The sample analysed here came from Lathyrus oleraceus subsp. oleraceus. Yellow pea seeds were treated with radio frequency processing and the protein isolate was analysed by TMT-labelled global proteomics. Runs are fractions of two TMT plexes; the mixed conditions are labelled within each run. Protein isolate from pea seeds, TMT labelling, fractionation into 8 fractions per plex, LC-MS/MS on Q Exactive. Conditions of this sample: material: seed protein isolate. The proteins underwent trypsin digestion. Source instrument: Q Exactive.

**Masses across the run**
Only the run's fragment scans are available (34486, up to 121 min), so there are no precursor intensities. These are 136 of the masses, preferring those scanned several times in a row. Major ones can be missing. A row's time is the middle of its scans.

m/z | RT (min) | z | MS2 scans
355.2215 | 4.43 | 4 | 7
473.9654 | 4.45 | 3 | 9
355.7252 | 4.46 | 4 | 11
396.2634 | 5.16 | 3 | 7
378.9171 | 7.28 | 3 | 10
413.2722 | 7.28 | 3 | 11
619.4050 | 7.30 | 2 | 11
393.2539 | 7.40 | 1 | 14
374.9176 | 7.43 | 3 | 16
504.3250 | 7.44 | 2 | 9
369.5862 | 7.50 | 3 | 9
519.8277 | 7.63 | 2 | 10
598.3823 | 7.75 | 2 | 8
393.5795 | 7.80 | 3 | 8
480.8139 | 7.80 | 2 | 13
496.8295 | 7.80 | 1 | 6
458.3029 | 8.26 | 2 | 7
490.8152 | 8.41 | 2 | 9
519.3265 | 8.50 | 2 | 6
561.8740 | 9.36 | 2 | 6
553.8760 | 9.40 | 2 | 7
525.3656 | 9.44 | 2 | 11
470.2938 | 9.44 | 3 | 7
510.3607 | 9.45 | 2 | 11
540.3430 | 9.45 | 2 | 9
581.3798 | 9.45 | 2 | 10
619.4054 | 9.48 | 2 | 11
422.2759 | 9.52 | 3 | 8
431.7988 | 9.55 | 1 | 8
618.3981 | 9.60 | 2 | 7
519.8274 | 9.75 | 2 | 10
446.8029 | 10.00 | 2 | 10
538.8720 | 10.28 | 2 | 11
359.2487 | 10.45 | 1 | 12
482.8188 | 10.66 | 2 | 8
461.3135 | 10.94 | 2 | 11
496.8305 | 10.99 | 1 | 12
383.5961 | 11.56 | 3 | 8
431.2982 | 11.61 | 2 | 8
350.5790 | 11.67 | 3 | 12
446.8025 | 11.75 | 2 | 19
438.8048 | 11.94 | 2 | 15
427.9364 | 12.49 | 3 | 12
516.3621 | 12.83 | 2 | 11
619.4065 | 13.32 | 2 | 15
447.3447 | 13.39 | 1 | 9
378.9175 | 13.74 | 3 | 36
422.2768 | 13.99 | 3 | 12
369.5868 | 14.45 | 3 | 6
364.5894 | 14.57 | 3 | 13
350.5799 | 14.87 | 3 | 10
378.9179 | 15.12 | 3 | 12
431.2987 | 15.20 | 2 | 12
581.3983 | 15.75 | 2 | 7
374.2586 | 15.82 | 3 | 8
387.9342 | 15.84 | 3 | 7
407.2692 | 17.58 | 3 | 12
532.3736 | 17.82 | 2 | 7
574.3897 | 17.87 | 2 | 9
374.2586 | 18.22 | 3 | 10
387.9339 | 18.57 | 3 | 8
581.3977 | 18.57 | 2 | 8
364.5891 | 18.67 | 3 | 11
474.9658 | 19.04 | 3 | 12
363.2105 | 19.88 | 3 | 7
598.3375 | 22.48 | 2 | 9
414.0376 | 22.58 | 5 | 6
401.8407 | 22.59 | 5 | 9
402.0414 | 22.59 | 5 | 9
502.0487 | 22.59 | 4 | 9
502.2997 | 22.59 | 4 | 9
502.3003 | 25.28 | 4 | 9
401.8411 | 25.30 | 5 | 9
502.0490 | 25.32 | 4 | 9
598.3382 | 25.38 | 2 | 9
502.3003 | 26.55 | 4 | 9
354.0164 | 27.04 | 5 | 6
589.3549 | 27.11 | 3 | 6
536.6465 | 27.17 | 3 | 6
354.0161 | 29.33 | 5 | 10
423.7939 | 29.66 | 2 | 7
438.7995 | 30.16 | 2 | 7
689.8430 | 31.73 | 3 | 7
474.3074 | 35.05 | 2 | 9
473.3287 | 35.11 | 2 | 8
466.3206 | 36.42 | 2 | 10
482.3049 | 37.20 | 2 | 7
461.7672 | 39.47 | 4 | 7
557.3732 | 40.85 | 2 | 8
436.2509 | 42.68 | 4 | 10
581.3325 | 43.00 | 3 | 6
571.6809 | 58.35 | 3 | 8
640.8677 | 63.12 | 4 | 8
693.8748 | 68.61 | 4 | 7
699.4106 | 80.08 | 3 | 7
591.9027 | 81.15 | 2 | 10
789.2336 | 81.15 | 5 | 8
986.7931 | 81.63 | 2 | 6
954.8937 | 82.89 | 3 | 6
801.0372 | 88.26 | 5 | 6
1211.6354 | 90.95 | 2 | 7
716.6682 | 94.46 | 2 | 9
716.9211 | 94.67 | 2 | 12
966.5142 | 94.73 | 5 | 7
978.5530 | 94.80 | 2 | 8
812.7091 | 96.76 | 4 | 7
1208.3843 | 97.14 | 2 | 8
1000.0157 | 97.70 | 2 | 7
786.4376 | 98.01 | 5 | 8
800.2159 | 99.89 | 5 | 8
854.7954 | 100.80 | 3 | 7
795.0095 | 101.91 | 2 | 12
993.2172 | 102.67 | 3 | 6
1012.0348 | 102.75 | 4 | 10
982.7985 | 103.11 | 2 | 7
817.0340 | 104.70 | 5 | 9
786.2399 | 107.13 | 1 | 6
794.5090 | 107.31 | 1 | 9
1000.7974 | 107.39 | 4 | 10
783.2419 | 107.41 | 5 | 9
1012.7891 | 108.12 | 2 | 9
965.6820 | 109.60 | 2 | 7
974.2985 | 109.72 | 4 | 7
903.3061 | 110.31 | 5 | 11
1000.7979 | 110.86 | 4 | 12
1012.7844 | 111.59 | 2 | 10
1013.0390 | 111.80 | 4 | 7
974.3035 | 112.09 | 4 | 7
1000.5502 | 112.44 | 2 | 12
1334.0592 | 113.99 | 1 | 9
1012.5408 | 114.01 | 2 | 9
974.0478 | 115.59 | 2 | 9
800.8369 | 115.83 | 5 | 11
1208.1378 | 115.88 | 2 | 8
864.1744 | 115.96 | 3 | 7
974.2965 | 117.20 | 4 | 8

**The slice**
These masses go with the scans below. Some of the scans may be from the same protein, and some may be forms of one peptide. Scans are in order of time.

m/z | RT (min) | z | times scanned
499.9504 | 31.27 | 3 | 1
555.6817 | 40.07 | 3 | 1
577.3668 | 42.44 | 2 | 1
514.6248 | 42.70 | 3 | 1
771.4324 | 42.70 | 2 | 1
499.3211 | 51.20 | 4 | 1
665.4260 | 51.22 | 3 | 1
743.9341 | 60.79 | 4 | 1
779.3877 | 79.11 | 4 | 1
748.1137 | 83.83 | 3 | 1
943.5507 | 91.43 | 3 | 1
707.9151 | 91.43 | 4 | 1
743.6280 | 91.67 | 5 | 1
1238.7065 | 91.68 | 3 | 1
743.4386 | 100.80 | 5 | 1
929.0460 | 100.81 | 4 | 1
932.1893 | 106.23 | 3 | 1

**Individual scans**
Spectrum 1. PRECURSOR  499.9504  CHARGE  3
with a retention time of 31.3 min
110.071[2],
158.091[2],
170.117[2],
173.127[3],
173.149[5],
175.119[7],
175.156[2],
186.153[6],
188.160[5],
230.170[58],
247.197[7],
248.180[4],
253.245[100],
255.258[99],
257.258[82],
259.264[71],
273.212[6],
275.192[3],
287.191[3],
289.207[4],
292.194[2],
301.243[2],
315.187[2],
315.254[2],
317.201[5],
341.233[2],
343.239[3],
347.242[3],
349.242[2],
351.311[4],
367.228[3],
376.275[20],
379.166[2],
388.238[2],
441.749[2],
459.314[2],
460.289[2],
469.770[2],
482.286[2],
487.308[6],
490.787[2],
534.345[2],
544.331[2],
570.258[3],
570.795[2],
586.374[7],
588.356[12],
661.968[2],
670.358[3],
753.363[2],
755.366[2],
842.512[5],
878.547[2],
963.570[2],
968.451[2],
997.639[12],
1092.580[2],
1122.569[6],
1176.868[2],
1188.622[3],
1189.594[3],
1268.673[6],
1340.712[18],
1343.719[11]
Candidate sequences:
  [+229.1629]-C[+45.9877]SSK[+229.1629]PDK[+229.1629] | 85%
Protein: adenylate kinase (KIW84_042018, A0A9D5AS10)
Fragment ions: 230.17 [whole tag], 376.28 [y1], 588.36 [y3], 1122.57 [b6], 379.17 [b1]

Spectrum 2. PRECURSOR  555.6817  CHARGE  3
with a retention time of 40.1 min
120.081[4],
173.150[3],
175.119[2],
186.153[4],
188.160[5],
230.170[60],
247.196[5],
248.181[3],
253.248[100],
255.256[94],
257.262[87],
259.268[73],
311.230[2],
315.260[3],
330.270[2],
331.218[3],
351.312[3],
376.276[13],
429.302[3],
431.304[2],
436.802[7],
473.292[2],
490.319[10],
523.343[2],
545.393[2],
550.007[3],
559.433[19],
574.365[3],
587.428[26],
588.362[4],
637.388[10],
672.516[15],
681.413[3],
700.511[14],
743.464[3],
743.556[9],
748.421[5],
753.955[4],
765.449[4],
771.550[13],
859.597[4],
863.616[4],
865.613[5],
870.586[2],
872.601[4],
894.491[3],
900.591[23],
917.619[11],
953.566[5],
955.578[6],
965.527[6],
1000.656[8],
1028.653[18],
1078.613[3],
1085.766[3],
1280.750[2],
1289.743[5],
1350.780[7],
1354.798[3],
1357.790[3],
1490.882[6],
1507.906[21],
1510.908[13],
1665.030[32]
Candidate sequences:
  [+229.1629]-K[+229.1629]IAEQFNK[+229.1629] | 50%
  [+229.1629]-K[+229.1629]LAEQFNK[+229.1629] | 50%
Protein: Nascent polypeptide-associated complex subunit beta (KIW84_074232, A0A9D4ZXR2)
Fragment ions under the best match: 230.17 [whole tag], 1665.03 [precursor], 587.43 [b1], 900.59 [b4], 559.43 [a1], 1028.65 [b5], 672.52 [a2], 700.51 [b2], 376.28 [y1], 771.55 [b3], 490.32 [y2], 637.39 [y3], 743.56 [a3], 1000.66 [a5], 965.53 [y6], 748.42 [y4-NH3], 120.08 [immonium F], 872.60 [a4], 588.36 [b6 2+], 765.45 [y4], 1078.61 [y7], 550.01 [precursor-NH3 3+], 894.49 [y5], 473.29 [y2-NH3]

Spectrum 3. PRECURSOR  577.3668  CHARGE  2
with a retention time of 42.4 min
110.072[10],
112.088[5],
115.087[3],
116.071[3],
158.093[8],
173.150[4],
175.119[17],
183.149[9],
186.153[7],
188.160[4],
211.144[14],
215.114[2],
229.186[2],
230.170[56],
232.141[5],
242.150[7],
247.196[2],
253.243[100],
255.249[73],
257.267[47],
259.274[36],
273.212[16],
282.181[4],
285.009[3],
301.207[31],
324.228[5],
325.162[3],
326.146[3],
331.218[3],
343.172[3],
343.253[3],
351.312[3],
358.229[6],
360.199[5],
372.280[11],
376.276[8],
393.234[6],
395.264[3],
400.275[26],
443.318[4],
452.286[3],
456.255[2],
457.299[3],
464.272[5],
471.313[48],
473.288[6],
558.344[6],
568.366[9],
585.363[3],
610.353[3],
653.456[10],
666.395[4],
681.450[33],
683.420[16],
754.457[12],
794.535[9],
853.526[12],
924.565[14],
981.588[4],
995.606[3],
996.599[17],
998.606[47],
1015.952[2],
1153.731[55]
Candidate sequences:
  [+229.1629]-AVAPIIQGR | 99%
Protein: RNA helicase (KIW84_014160, A0A9D5BMF1)
Fragment ions: 230.17 [whole tag], 1153.73 [precursor], 471.31 [b3], 681.45 [b5], 301.21 [b1], 400.28 [b2], 175.12 [y1], 273.21 [a1], 683.42 [y6], 754.46 [y7], 853.53 [y8], 372.28 [a2], 653.46 [a5], 794.54 [b6], 568.37 [b4], 158.09 [y1-NH3], 473.29 [y4], 324.23 [int PII], 232.14 [y2], 360.20 [y3], 112.09 [immonium R-NH3], 666.40 [y6-NH3], 282.18 [int API], 443.32 [a3], 343.17 [y3-NH3], 452.29 [int PIIQ], 395.26 [int APII], 456.26 [y4-NH3], 215.11 [y2-NH3]

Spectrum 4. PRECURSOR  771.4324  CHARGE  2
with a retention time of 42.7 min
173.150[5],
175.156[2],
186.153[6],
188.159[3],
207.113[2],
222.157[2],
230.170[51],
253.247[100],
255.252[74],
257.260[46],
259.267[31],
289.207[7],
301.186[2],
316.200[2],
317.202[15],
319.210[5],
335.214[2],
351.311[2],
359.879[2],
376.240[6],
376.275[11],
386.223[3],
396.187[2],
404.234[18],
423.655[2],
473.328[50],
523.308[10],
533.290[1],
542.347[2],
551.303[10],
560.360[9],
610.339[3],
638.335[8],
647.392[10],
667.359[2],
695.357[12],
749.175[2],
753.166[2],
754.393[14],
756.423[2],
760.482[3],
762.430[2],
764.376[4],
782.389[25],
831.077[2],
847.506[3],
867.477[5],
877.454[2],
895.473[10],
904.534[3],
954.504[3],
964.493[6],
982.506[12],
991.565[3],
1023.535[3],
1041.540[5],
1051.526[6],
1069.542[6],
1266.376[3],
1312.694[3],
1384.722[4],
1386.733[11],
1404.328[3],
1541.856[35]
Candidate sequences:
  [+229.1629]-SSFSGSLSSPK[+229.1629] | 99%
Protein: Outer envelope pore protein 16, chloroplastic (OEP16, Q41050)
Fragment ions: 230.17 [whole tag], 473.33 [y2], 1541.86 [precursor], 782.39 [b6], 404.23 [b2], 317.20 [b1], 754.39 [a6], 982.51 [b8], 695.36 [b5], 376.28 [y1], 647.39 [y4], 523.31 [a3], 895.47 [b7], 551.30 [b3], 560.36 [y3], 638.34 [b4], 289.21 [a1], 376.24 [a2], 964.49 [b8-H2O], 1051.53 [b9-H2O], 1069.54 [b9], 867.48 [a7], 1041.54 [a9], 764.38 [b6-H2O], 991.57 [y8], 610.34 [a4], 904.53 [y7], 847.51 [y6], 954.50 [a8], 760.48 [y5], 386.22 [b2-H2O], 762.43 [precursor-H2O 2+], 667.36 [a5], 542.35 [y3-H2O], 533.29 [b3-H2O]

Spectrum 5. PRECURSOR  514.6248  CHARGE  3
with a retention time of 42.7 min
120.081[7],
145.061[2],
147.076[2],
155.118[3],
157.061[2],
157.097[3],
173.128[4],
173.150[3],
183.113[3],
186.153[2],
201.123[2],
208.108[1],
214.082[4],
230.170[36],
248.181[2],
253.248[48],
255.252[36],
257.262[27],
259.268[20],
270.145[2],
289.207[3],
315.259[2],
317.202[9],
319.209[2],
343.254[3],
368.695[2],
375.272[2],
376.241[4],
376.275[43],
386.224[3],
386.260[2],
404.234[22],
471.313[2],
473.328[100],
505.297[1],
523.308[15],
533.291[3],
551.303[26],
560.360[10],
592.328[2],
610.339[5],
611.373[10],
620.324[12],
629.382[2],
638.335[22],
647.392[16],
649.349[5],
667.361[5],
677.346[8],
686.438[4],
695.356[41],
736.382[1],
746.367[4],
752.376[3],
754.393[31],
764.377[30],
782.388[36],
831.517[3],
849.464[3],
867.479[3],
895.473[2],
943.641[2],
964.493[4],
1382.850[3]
The same neutral mass as scan 4, at another charge and at about the same time. Shared peaks include scan 4's b4, b5, b6, b7, y1, y2, y3 and y4.
Candidate sequences:
  [+229.1629]-SSFSGSLSSPK[+229.1629] | 99%
Protein: Outer envelope pore protein 16, chloroplastic (OEP16, Q41050)
Fragment ions: 473.33 [y2], 376.28 [y1], 695.36 [b5], 782.39 [b6], 230.17 [whole tag], 754.39 [a6], 764.38 [b6-H2O], 551.30 [b3], 404.23 [b2], 638.34 [b4], 647.39 [y4], 523.31 [a3], 620.32 [b4-H2O], 560.36 [y3], 317.20 [b1], 677.35 [b5-H2O], 120.08 [immonium F], 610.34 [a4], 667.36 [a5], 173.13 [int SL-CO], 376.24 [a2], 964.49 [b8-H2O], 386.22 [b2-H2O], 867.48 [a7], 183.11 [int SL-H2O], 289.21 [a1], 533.29 [b3-H2O], 201.12 [int SL], 895.47 [b7], 145.06 [int SG], 629.38 [y4-H2O]

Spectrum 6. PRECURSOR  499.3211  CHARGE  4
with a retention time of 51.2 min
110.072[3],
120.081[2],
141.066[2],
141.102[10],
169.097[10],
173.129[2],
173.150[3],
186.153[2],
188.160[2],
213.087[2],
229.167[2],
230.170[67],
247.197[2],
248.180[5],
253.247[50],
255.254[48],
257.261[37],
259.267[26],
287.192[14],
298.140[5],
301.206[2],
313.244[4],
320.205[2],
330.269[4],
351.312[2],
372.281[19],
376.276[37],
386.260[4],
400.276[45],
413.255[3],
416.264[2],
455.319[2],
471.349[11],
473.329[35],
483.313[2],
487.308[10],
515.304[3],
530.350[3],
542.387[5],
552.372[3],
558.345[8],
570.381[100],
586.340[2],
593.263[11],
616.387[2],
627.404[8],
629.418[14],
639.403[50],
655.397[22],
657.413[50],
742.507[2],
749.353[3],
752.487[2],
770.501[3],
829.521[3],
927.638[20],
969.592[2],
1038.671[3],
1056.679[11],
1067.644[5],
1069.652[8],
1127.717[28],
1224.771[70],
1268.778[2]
Candidate sequences:
  [+229.1629]-GIVASLPAEK[+229.1629]PPK[+229.1629] | 99%
Protein: adenylate kinase (KIW84_042018, A0A9D5AS10)
Fragment ions: 570.38 [b4], 1224.77 [y7], 230.17 [whole tag], 657.41 [b5], 639.40 [b5-H2O], 400.28 [b2], 376.28 [y1], 473.33 [y2], 1127.72 [y6], 655.40 [int PAEK[+229.1629]], 927.64 [y4], 372.28 [a2], 287.19 [b1], 629.42 [a5], 471.35 [a3], 1056.68 [y5], 141.10 [int PA-CO], 169.10 [int PA], 487.31 [int EK[+229.1629]], 558.35 [int AEK[+229.1629]], 542.39 [a4], 298.14 [int PAE], 770.50 [b6], 1038.67 [y5-H2O], 552.37 [b4-H2O], 752.49 [b6-H2O], 742.51 [a6], 455.32 [y2-H2O]

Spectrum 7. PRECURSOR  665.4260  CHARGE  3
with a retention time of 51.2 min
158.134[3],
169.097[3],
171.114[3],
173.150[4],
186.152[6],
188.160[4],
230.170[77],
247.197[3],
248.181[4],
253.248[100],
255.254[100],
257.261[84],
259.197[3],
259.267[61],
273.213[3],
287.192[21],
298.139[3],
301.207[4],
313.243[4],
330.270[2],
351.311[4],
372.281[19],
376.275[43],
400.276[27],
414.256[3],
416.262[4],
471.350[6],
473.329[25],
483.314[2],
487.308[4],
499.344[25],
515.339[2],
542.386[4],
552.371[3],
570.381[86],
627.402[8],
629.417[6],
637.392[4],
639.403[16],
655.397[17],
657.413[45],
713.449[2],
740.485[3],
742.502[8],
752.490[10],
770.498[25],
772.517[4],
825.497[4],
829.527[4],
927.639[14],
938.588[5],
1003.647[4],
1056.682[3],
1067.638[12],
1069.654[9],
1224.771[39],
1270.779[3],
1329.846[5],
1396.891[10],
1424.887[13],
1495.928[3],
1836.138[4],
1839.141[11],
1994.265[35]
The same neutral mass as scan 6, at another charge and at about the same time. Shared peaks include scan 6's b4, b5, b6, y1, y2, y4, y5 and y7.
Candidate sequences:
  [+229.1629]-GIVASLPAEK[+229.1629]PPK[+229.1629] | 99%
Protein: adenylate kinase (KIW84_042018, A0A9D5AS10)
Fragment ions: 570.38 [b4], 230.17 [whole tag], 657.41 [b5], 376.28 [y1], 1224.77 [y7], 1994.27 [precursor], 400.28 [b2], 473.33 [y2], 770.50 [b6], 499.34 [b3], 287.19 [b1], 372.28 [a2], 655.40 [int PAEK[+229.1629]], 639.40 [b5-H2O], 927.64 [y4], 1424.89 [b10], 1067.64 [b9], 752.49 [b6-H2O], 1396.89 [a10], 742.50 [a6], 629.42 [a5], 471.35 [a3], 938.59 [b8], 487.31 [int EK[+229.1629]], 542.39 [a4], 1056.68 [y5], 1495.93 [y10], 259.20 [a1], 171.11 [int VA], 552.37 [b4-H2O], 169.10 [int PA], 298.14 [int PAE]

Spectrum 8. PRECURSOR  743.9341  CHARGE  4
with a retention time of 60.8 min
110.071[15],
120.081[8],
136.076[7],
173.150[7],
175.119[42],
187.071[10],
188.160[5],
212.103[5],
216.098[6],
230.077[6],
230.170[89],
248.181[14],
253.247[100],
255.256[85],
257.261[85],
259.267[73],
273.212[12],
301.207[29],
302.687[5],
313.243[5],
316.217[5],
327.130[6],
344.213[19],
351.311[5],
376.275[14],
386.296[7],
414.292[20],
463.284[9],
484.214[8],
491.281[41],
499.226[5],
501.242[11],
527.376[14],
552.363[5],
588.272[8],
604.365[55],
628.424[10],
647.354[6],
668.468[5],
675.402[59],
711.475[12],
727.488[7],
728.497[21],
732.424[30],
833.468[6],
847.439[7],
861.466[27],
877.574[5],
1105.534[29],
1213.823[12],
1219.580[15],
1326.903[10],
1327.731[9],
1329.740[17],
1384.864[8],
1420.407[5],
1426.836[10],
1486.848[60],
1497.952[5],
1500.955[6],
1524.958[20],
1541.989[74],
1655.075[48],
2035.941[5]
Candidate sequences:
  [+229.1629]-NFLAWK[+229.1629]EDNVISQIQRPVK[+229.1629] | 40%
Fragment ions: 230.17 [whole tag], 675.40 [b4], 604.37 [b3], 491.28 [b2], 728.50 [y4], 344.21 [b1], 376.28 [y1], 711.48 [y4-NH3], 463.28 [a2], 120.08 [immonium F], 833.47 [b17 3+], 316.22 [a1]

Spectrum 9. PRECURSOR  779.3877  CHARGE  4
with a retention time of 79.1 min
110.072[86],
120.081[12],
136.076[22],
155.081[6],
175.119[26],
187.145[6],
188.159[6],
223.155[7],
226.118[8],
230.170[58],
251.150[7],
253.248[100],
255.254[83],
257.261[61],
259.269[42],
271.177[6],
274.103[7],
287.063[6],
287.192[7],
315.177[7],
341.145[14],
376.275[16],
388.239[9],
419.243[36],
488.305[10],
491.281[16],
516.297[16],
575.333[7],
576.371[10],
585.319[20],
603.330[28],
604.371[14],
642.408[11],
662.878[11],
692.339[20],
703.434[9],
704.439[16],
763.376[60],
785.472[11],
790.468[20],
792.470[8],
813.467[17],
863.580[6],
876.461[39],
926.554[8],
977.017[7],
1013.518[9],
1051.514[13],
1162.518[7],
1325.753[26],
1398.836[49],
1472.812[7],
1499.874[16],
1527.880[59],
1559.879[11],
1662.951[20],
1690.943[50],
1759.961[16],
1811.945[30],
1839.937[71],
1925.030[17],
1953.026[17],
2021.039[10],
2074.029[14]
Candidate sequences:
  [+229.1629]-GTQSPIIK[+229.1629]DEYC[+45.9877]LC[+45.9877]HLATGDMLR | 90%
Protein: adenylate kinase (KIW84_042018, A0A9D5AS10)
Fragment ions: 110.07 [immonium H], 1839.94 [b12], 763.38 [y7], 1527.88 [b10], 230.17 [whole tag], 1690.94 [b11], 1398.84 [b9], 876.46 [y8], 419.24 [y3], 1811.95 [a12], 603.33 [b4], 175.12 [y1], 136.08 [immonium Y], 1662.95 [a11], 585.32 [b4-H2O], 692.34 [y6], 813.47 [b6], 1925.03 [a13], 1953.03 [b13], 1499.87 [a10], 516.30 [b3], 1051.51 [b14 2+], 785.47 [a6], 642.41 [b8 2+], 488.31 [a3], 388.24 [b2], 1013.52 [y9], 926.55 [b7], 251.15 [int HL], 223.16 [int HL-CO], 977.02 [b13 2+], 1162.52 [y10], 575.33 [a4], 287.19 [b1], 274.10 [int TGD], 287.06 [int C[+45.9877]H], 271.18 [y2-NH3]

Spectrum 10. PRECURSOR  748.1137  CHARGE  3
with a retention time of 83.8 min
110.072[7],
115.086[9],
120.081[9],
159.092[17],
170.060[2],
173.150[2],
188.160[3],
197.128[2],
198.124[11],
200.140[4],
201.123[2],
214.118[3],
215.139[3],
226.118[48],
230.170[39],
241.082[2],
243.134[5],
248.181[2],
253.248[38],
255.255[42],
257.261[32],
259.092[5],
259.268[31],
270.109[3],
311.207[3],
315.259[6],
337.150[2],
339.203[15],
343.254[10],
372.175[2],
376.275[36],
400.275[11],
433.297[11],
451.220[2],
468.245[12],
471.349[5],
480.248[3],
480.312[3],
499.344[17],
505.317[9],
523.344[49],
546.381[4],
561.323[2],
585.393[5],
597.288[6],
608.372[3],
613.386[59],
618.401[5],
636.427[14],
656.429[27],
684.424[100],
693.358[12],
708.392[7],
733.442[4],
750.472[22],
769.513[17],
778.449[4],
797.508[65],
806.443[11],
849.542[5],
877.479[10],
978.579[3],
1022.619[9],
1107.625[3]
Candidate sequences:
  [+229.1629]-IGVNAIPQIEEVNIFK[+229.1629] | 99%
Protein: Nascent polypeptide-associated complex subunit beta (KIW84_074232, A0A9D4ZXR2)
Fragment ions: 684.42 [b5], 797.51 [b6], 613.39 [b4], 523.34 [y2], 226.12 [int PQ], 230.17 [whole tag], 376.28 [y1], 656.43 [a5], 750.47 [y4], 769.51 [a6], 499.34 [b3], 339.20 [int IPQ], 636.43 [y3], 468.25 [int PQIE], 400.28 [b2], 198.12 [int PQ-CO], 343.25 [b1], 1022.62 [b8], 120.08 [immonium F], 597.29 [int PQIEE], 315.26 [a1], 243.13 [int IE], 849.54 [y5], 471.35 [a3], 585.39 [a4], 259.09 [int EE], 733.44 [y4-NH3], 214.12 [int VN], 978.58 [y6], 1107.63 [y7], 215.14 [int IE-CO], 372.18 [int IEE], 241.08 [int EE-H2O]

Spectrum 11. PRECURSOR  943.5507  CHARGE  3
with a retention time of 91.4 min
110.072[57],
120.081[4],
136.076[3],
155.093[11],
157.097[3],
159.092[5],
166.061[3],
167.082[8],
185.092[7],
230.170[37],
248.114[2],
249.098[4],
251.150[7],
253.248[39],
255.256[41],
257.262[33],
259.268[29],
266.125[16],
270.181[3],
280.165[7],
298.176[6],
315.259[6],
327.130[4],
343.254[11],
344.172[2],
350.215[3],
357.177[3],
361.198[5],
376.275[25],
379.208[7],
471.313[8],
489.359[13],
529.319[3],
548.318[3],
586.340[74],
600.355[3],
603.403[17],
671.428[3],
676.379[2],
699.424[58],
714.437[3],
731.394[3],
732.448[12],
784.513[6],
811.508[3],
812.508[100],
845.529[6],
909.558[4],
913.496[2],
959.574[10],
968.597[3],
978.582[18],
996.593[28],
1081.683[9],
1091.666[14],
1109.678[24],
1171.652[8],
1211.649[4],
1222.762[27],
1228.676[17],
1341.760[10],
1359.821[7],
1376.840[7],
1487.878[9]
Candidate sequences:
  [+229.1629]-LQDILPSIIHQLGPDNLENLK[+229.1629] | 99%
Protein: Nascent polypeptide-associated complex subunit beta (KIW84_074232, A0A9D4ZXR2)
Fragment ions: 812.51 [b5], 586.34 [b3], 699.42 [b4], 110.07 [immonium H], 230.17 [whole tag], 996.59 [b7], 1222.76 [b9], 376.28 [y1], 1109.68 [b8], 978.58 [b7-H2O], 1228.68 [y9], 603.40 [y3], 266.13 [int HQ], 1091.67 [b8-H2O], 489.36 [y2], 732.45 [y4], 343.25 [b1], 959.57 [y6], 1341.76 [y10], 1487.88 [b11], 1081.68 [a8], 1171.65 [y8], 471.31 [b2], 167.08 [int PS-H2O], 1359.82 [b10], 185.09 [int PS], 379.21 [int IHQ], 280.17 [int LPS-H2O], 251.15 [int IH], 315.26 [a1], 784.51 [a5], 298.18 [int LPS], 845.53 [y5], 909.56 [b6], 1211.65 [y9-NH3], 327.13 [int PDN], 357.18 [int QDI], 671.43 [a4], 548.32 [int PSIIH], 714.44 [y4-H2O], 157.10 [int PS-CO], 968.60 [a7], 676.38 [int PSIIHQ]

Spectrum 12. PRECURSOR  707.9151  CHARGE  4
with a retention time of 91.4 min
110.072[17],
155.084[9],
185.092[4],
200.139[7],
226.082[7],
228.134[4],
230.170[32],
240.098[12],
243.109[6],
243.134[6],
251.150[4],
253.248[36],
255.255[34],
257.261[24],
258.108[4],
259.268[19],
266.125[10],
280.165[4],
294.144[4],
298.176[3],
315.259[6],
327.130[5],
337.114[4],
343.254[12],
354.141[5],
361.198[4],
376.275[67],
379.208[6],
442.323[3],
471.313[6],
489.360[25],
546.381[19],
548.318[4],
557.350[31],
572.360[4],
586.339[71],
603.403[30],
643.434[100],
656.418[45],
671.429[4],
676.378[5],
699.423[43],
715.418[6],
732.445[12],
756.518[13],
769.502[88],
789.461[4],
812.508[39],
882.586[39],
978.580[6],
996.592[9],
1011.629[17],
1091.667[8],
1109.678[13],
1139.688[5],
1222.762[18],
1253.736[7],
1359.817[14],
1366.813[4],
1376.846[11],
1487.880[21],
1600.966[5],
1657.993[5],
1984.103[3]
The same neutral mass as scan 11, in a different charge state and at about the same time. Shared peaks include that scan's b8, b9, b10, b11, y1, y2, y3 and y4.
Candidate sequences:
  [+229.1629]-LQDILPSIIHQLGPDNLENLK[+229.1629] | 99%
Protein: Nascent polypeptide-associated complex subunit beta (KIW84_074232, A0A9D4ZXR2)
Fragment ions: 586.34 [b3], 376.28 [y1], 699.42 [b4], 812.51 [b5], 230.17 [whole tag], 603.40 [y3], 489.36 [y2], 1487.88 [b11], 1222.76 [b9], 110.07 [immonium H], 1359.82 [b10], 1109.68 [b8], 343.25 [b1], 732.45 [y4], 996.59 [b7], 1091.67 [b8-H2O], 471.31 [b2], 315.26 [a1], 715.42 [y4-NH3], 379.21 [int IHQ], 978.58 [b7-H2O], 327.13 [int PDN], 676.38 [int PSIIHQ], 1600.97 [b12], 1657.99 [b13], 671.43 [a4], 280.17 [int LPS-H2O], 548.32 [int PSIIH], 298.18 [int LPS], 1984.10 [b16]
Likely interfering peptide: [+229.1629]-IVDVLIEQNIIPGIK[+229.1629], 3+, precursor 708.12. Ions: 442.32 [b2], 546.38 [y3], 557.35 [b3], 643.43 [y4], 656.42 [b4], 756.52 [y5], 769.50 [b5], 882.59 [b6], 1011.63 [b7], 1139.69 [b8], 1253.74 [b9], 1366.81 [b10]

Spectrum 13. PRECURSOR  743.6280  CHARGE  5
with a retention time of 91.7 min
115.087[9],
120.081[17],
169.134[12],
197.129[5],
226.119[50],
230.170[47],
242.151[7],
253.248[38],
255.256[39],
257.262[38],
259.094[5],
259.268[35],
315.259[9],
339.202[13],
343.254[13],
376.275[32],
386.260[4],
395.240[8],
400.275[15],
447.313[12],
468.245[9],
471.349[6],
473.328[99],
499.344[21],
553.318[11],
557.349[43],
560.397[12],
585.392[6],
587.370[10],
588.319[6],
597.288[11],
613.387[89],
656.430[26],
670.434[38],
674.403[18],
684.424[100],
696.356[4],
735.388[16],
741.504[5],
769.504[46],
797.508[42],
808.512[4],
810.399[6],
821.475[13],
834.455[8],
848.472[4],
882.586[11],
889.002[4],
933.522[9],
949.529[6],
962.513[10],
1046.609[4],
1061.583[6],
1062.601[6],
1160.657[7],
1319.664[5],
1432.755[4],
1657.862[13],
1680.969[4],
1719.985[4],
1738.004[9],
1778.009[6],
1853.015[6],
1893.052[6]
Relative to scan 10, this peptide measures about 1471.78 Da heavier. Shared peaks include that scan's b1, b2, b3, b4, b5, b6 and y1.
Candidate sequences:
  [+229.1629]-IGVNAIPQIEEVNIFK[+229.1629]DDVVIQFSNPK[+229.1629] | 99%
Protein: Nascent polypeptide-associated complex subunit beta (KIW84_074232, A0A9D4ZXR2)
Fragment ions: 684.42 [b5], 473.33 [y2], 613.39 [b4], 226.12 [int PQ], 230.17 [whole tag], 797.51 [b6], 376.28 [y1], 656.43 [a5], 499.34 [b3], 674.40 [y4], 120.08 [immonium F], 735.39 [int FK[+229.1629]DD], 400.28 [b2], 821.48 [y5], 343.25 [b1], 339.20 [int IPQ], 597.29 [int PQIEE], 587.37 [y3], 315.26 [a1], 468.25 [int PQIE], 242.15 [int QI], 585.39 [a4], 949.53 [y6], 471.35 [a3], 588.32 [int K[+229.1629]DD], 259.09 [int EE], 696.36 [int PQIEEV], 1719.99 [b14]

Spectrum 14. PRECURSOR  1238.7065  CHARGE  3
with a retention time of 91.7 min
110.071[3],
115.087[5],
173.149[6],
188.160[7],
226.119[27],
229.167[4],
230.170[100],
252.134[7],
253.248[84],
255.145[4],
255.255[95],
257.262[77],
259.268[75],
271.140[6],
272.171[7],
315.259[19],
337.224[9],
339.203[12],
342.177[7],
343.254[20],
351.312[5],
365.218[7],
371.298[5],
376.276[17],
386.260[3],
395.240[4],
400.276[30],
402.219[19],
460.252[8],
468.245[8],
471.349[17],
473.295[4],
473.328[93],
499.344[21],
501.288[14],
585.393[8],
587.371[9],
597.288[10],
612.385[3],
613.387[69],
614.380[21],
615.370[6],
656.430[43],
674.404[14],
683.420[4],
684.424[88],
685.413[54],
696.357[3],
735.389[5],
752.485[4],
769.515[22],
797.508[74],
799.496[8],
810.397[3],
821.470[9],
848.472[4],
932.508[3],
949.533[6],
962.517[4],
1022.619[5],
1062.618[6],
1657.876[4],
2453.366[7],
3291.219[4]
Same neutral mass as scan 13, in a different charge state and at about the same time. Recurring here: scan 13's b5, b6, y1, y2, y3, y4, y5 and y6.
Candidate sequences:
  [+229.1629]-IGVNAIPQIEEVNIFK[+229.1629]DDVVIQFSNPK[+229.1629] | 99%
Protein: Nascent polypeptide-associated complex subunit beta (KIW84_074232, A0A9D4ZXR2)
Fragment ions: 230.17 [whole tag], 473.33 [y2], 684.42 [b5], 797.51 [b6], 613.39 [b4], 656.43 [a5], 400.28 [b2], 769.52 [a6], 499.34 [b3], 343.25 [b1], 315.26 [a1], 376.28 [y1], 471.35 [a3], 674.40 [y4], 339.20 [int IPQ], 597.29 [int PQIEE], 821.47 [y5], 587.37 [y3], 585.39 [a4], 468.25 [int PQIE], 342.18 [int GVNA], 949.53 [y6], 271.14 [int GVN], 1062.62 [y7], 735.39 [int FK[+229.1629]DD], 1022.62 [b8], 696.36 [int PQIEEV], 932.51 [y6-NH3]

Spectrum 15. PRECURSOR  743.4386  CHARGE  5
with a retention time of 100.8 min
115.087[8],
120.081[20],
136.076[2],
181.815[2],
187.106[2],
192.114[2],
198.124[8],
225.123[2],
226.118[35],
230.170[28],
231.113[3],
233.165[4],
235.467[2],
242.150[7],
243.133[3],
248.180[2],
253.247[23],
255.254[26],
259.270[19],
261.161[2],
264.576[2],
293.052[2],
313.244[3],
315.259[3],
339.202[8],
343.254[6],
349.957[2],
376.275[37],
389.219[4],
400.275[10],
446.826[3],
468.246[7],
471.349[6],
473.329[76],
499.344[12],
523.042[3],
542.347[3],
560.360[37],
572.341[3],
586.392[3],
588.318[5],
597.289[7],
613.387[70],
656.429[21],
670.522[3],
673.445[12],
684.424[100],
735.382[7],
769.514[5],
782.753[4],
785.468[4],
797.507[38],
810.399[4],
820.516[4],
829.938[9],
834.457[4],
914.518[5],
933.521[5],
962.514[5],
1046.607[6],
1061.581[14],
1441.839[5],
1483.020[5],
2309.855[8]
Relative to scan 10, this peptide measures about 1470.84 Da heavier. The peaks in common include scan 10's b1, b2, b3, b4, b5, b6 and y1.
Candidate sequences:
  [+229.1629]-IGVNAIPQIEEVNIFK[+229.1629]DDVVIQFLSPK[+229.1629] | 90%
Protein: a variant or close relative of Nascent polypeptide-associated complex subunit beta (KIW84_074232, A0A9D4ZXR2)
Fragment ions: 684.42 [b5], 473.33 [y2], 613.39 [b4], 797.51 [b6], 376.28 [y1], 560.36 [y3], 226.12 [int PQ], 230.17 [whole tag], 656.43 [a5], 120.08 [immonium F], 673.45 [y4], 499.34 [b3], 400.28 [b2], 339.20 [int IPQ], 198.12 [int PQ-CO], 597.29 [int PQIEE], 242.15 [int QI], 468.25 [int PQIE], 735.38 [int FK[+229.1629]DD], 471.35 [a3], 343.25 [b1], 588.32 [int K[+229.1629]DD], 769.51 [a6], 233.17 [int IF-CO], 820.52 [y5], 389.22 [int IQF], 542.35 [y3-H2O], 243.13 [int IE], 315.26 [a1], 261.16 [int IF], 225.12 [int IE-H2O]

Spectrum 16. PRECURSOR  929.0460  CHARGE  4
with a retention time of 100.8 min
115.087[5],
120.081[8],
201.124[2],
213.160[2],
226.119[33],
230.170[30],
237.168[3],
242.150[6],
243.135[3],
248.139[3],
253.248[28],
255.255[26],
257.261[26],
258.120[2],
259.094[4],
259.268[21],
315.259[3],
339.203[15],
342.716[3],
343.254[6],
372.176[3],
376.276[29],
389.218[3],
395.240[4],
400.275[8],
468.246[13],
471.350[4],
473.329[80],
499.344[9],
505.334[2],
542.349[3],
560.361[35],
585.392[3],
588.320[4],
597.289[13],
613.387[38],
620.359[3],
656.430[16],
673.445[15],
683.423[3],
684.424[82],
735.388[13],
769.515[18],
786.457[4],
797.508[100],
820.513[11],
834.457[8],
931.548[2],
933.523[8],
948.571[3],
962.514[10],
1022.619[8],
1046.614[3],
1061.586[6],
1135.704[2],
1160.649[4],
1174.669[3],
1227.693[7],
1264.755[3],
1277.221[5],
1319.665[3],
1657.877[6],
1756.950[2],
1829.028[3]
Same neutral mass as scan 15, at another charge and at about the same time. Recurring here: that scan's b4, b5, b6, y1, y2, y3, y4 and y5.
Candidate sequences:
  [+229.1629]-IGVNAIPQIEEVNIFK[+229.1629]DDVVIQFLSPK[+229.1629] | 99%
Protein: a variant or close relative of Nascent polypeptide-associated complex subunit beta (KIW84_074232, A0A9D4ZXR2)
Fragment ions: 797.51 [b6], 684.42 [b5], 473.33 [y2], 613.39 [b4], 560.36 [y3], 226.12 [int PQ], 230.17 [whole tag], 376.28 [y1], 769.52 [a6], 656.43 [a5], 673.45 [y4], 339.20 [int IPQ], 597.29 [int PQIEE], 735.39 [int FK[+229.1629]DD], 468.25 [int PQIE], 820.51 [y5], 499.34 [b3], 120.08 [immonium F], 400.28 [b2], 1022.62 [b8], 1227.69 [b18 2+], 242.15 [int QI], 343.25 [b1], 1277.22 [b19 2+], 588.32 [int K[+229.1629]DD], 259.09 [int EE], 471.35 [a3], 237.17 [y2 2+], 315.26 [a1], 243.14 [int IE], 1264.76 [b10], 585.39 [a4], 948.57 [y6], 372.18 [int IEE], 542.35 [y3-H2O], 389.22 [int IQF], 620.36 [int FK[+229.1629]D], 1135.70 [b9], 505.33 [int FK[+229.1629]], 931.55 [y6-NH3], 201.12 [int LS], 213.16 [int VI]

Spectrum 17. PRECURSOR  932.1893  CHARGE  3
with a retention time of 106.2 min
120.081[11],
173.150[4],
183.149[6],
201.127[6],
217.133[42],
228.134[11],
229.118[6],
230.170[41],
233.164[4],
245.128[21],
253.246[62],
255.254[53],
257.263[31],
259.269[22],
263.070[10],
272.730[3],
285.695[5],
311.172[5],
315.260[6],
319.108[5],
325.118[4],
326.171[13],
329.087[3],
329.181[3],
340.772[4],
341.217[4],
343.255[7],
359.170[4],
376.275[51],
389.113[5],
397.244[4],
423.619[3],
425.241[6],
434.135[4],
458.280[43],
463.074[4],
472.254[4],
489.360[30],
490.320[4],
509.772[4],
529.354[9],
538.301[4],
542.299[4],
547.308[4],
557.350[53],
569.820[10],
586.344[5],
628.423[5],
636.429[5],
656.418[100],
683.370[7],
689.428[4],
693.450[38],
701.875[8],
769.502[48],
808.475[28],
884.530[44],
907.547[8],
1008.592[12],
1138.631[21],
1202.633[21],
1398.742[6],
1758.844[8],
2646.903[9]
Candidate sequences:
  [+229.1629]-LDVVIDM[+15.9949]GNPFLNLTVDGFLK[+229.1629] | 99%
Protein: Outer envelope pore protein 16, chloroplastic (OEP16, Q41050)
Fragment ions: 656.42 [b4], 557.35 [b3], 376.28 [y1], 769.50 [b5], 884.53 [b6], 458.28 [b2], 217.13 [int PF-CO], 230.17 [whole tag], 693.45 [y4], 489.36 [y2], 808.48 [y5], 1202.63 [b9], 1138.63 [b9-CH4SO], 245.13 [int PF], 1008.59 [y7], 120.08 [immonium F], 228.13 [int LN], 263.07 [int DM[+15.9949]], 529.35 [a3], 907.55 [y6], 343.26 [b1], 229.12 [int ID], 315.26 [a1], 311.17 [int NLT-H2O], 319.11 [int M[+15.9949]GN], 628.42 [a4], 636.43 [y3], 434.14 [int DM[+15.9949]GN], 359.17 [int NPF], 472.25 [int NPFL], 341.22 [int LNL], 329.18 [int NLT]

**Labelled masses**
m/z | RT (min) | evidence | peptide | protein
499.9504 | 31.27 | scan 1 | [+229.1629]-C[+45.9877]SSK[+229.1629]PDK[+229.1629] | adenylate kinase (A0A9D5AS10)
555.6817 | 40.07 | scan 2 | [+229.1629]-K[+229.1629]IAEQFNK[+229.1629] (I or L uncertain) | Nascent polypeptide-associated complex subunit beta (A0A9D4ZXR2)
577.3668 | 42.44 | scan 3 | [+229.1629]-AVAPIIQGR | RNA helicase (A0A9D5BMF1)
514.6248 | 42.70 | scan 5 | [+229.1629]-SSFSGSLSSPK[+229.1629] | OEP16
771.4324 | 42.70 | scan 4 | [+229.1629]-SSFSGSLSSPK[+229.1629] | OEP16
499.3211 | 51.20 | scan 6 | [+229.1629]-GIVASLPAEK[+229.1629]PPK[+229.1629] | adenylate kinase (A0A9D5AS10)
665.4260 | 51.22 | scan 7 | [+229.1629]-GIVASLPAEK[+229.1629]PPK[+229.1629] | adenylate kinase (A0A9D5AS10)
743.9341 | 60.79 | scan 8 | [+229.1629]-NFLAWK[+229.1629]EDNVISQIQRPVK[+229.1629] (only a guess) | -
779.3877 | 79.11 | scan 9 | [+229.1629]-GTQSPIIK[+229.1629]DEYC[+45.9877]LC[+45.9877]HLATGDMLR | adenylate kinase (A0A9D5AS10)
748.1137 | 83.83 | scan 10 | [+229.1629]-IGVNAIPQIEEVNIFK[+229.1629] | Nascent polypeptide-associated complex subunit beta (A0A9D4ZXR2)
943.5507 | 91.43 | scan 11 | [+229.1629]-LQDILPSIIHQLGPDNLENLK[+229.1629] | Nascent polypeptide-associated complex subunit beta (A0A9D4ZXR2)
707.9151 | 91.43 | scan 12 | [+229.1629]-LQDILPSIIHQLGPDNLENLK[+229.1629] | Nascent polypeptide-associated complex subunit beta (A0A9D4ZXR2)
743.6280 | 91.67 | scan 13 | [+229.1629]-IGVNAIPQIEEVNIFK[+229.1629]DDVVIQFSNPK[+229.1629] | Nascent polypeptide-associated complex subunit beta (A0A9D4ZXR2)
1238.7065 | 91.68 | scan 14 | [+229.1629]-IGVNAIPQIEEVNIFK[+229.1629]DDVVIQFSNPK[+229.1629] | Nascent polypeptide-associated complex subunit beta (A0A9D4ZXR2)
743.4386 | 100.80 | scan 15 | [+229.1629]-IGVNAIPQIEEVNIFK[+229.1629]DDVVIQFLSPK[+229.1629] | a variant or close relative of Nascent polypeptide-associated complex subunit beta (A0A9D4ZXR2)
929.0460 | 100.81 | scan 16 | [+229.1629]-IGVNAIPQIEEVNIFK[+229.1629]DDVVIQFLSPK[+229.1629] | a variant or close relative of Nascent polypeptide-associated complex subunit beta (A0A9D4ZXR2)
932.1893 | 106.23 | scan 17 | [+229.1629]-LDVVIDM[+15.9949]GNPFLNLTVDGFLK[+229.1629] | OEP16

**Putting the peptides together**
- Scans 1, 6, 7 and 9: 3 peptides of adenylate kinase (KIW84_042018, A0A9D5AS10). These scans cover residues 24-30, 43-65 and 219-231 of its 243 residues.
- Scans 2, 10, 11, 12, 13, 14, 15 and 16: 5 peptides of Nascent polypeptide-associated complex subunit beta (KIW84_074232, A0A9D4ZXR2) or of its close relatives.
- Scans 4, 5 and 17: 2 peptides of Outer envelope pore protein 16, chloroplastic (OEP16, Q41050). These scans cover residues 4-35 of its 146 residues.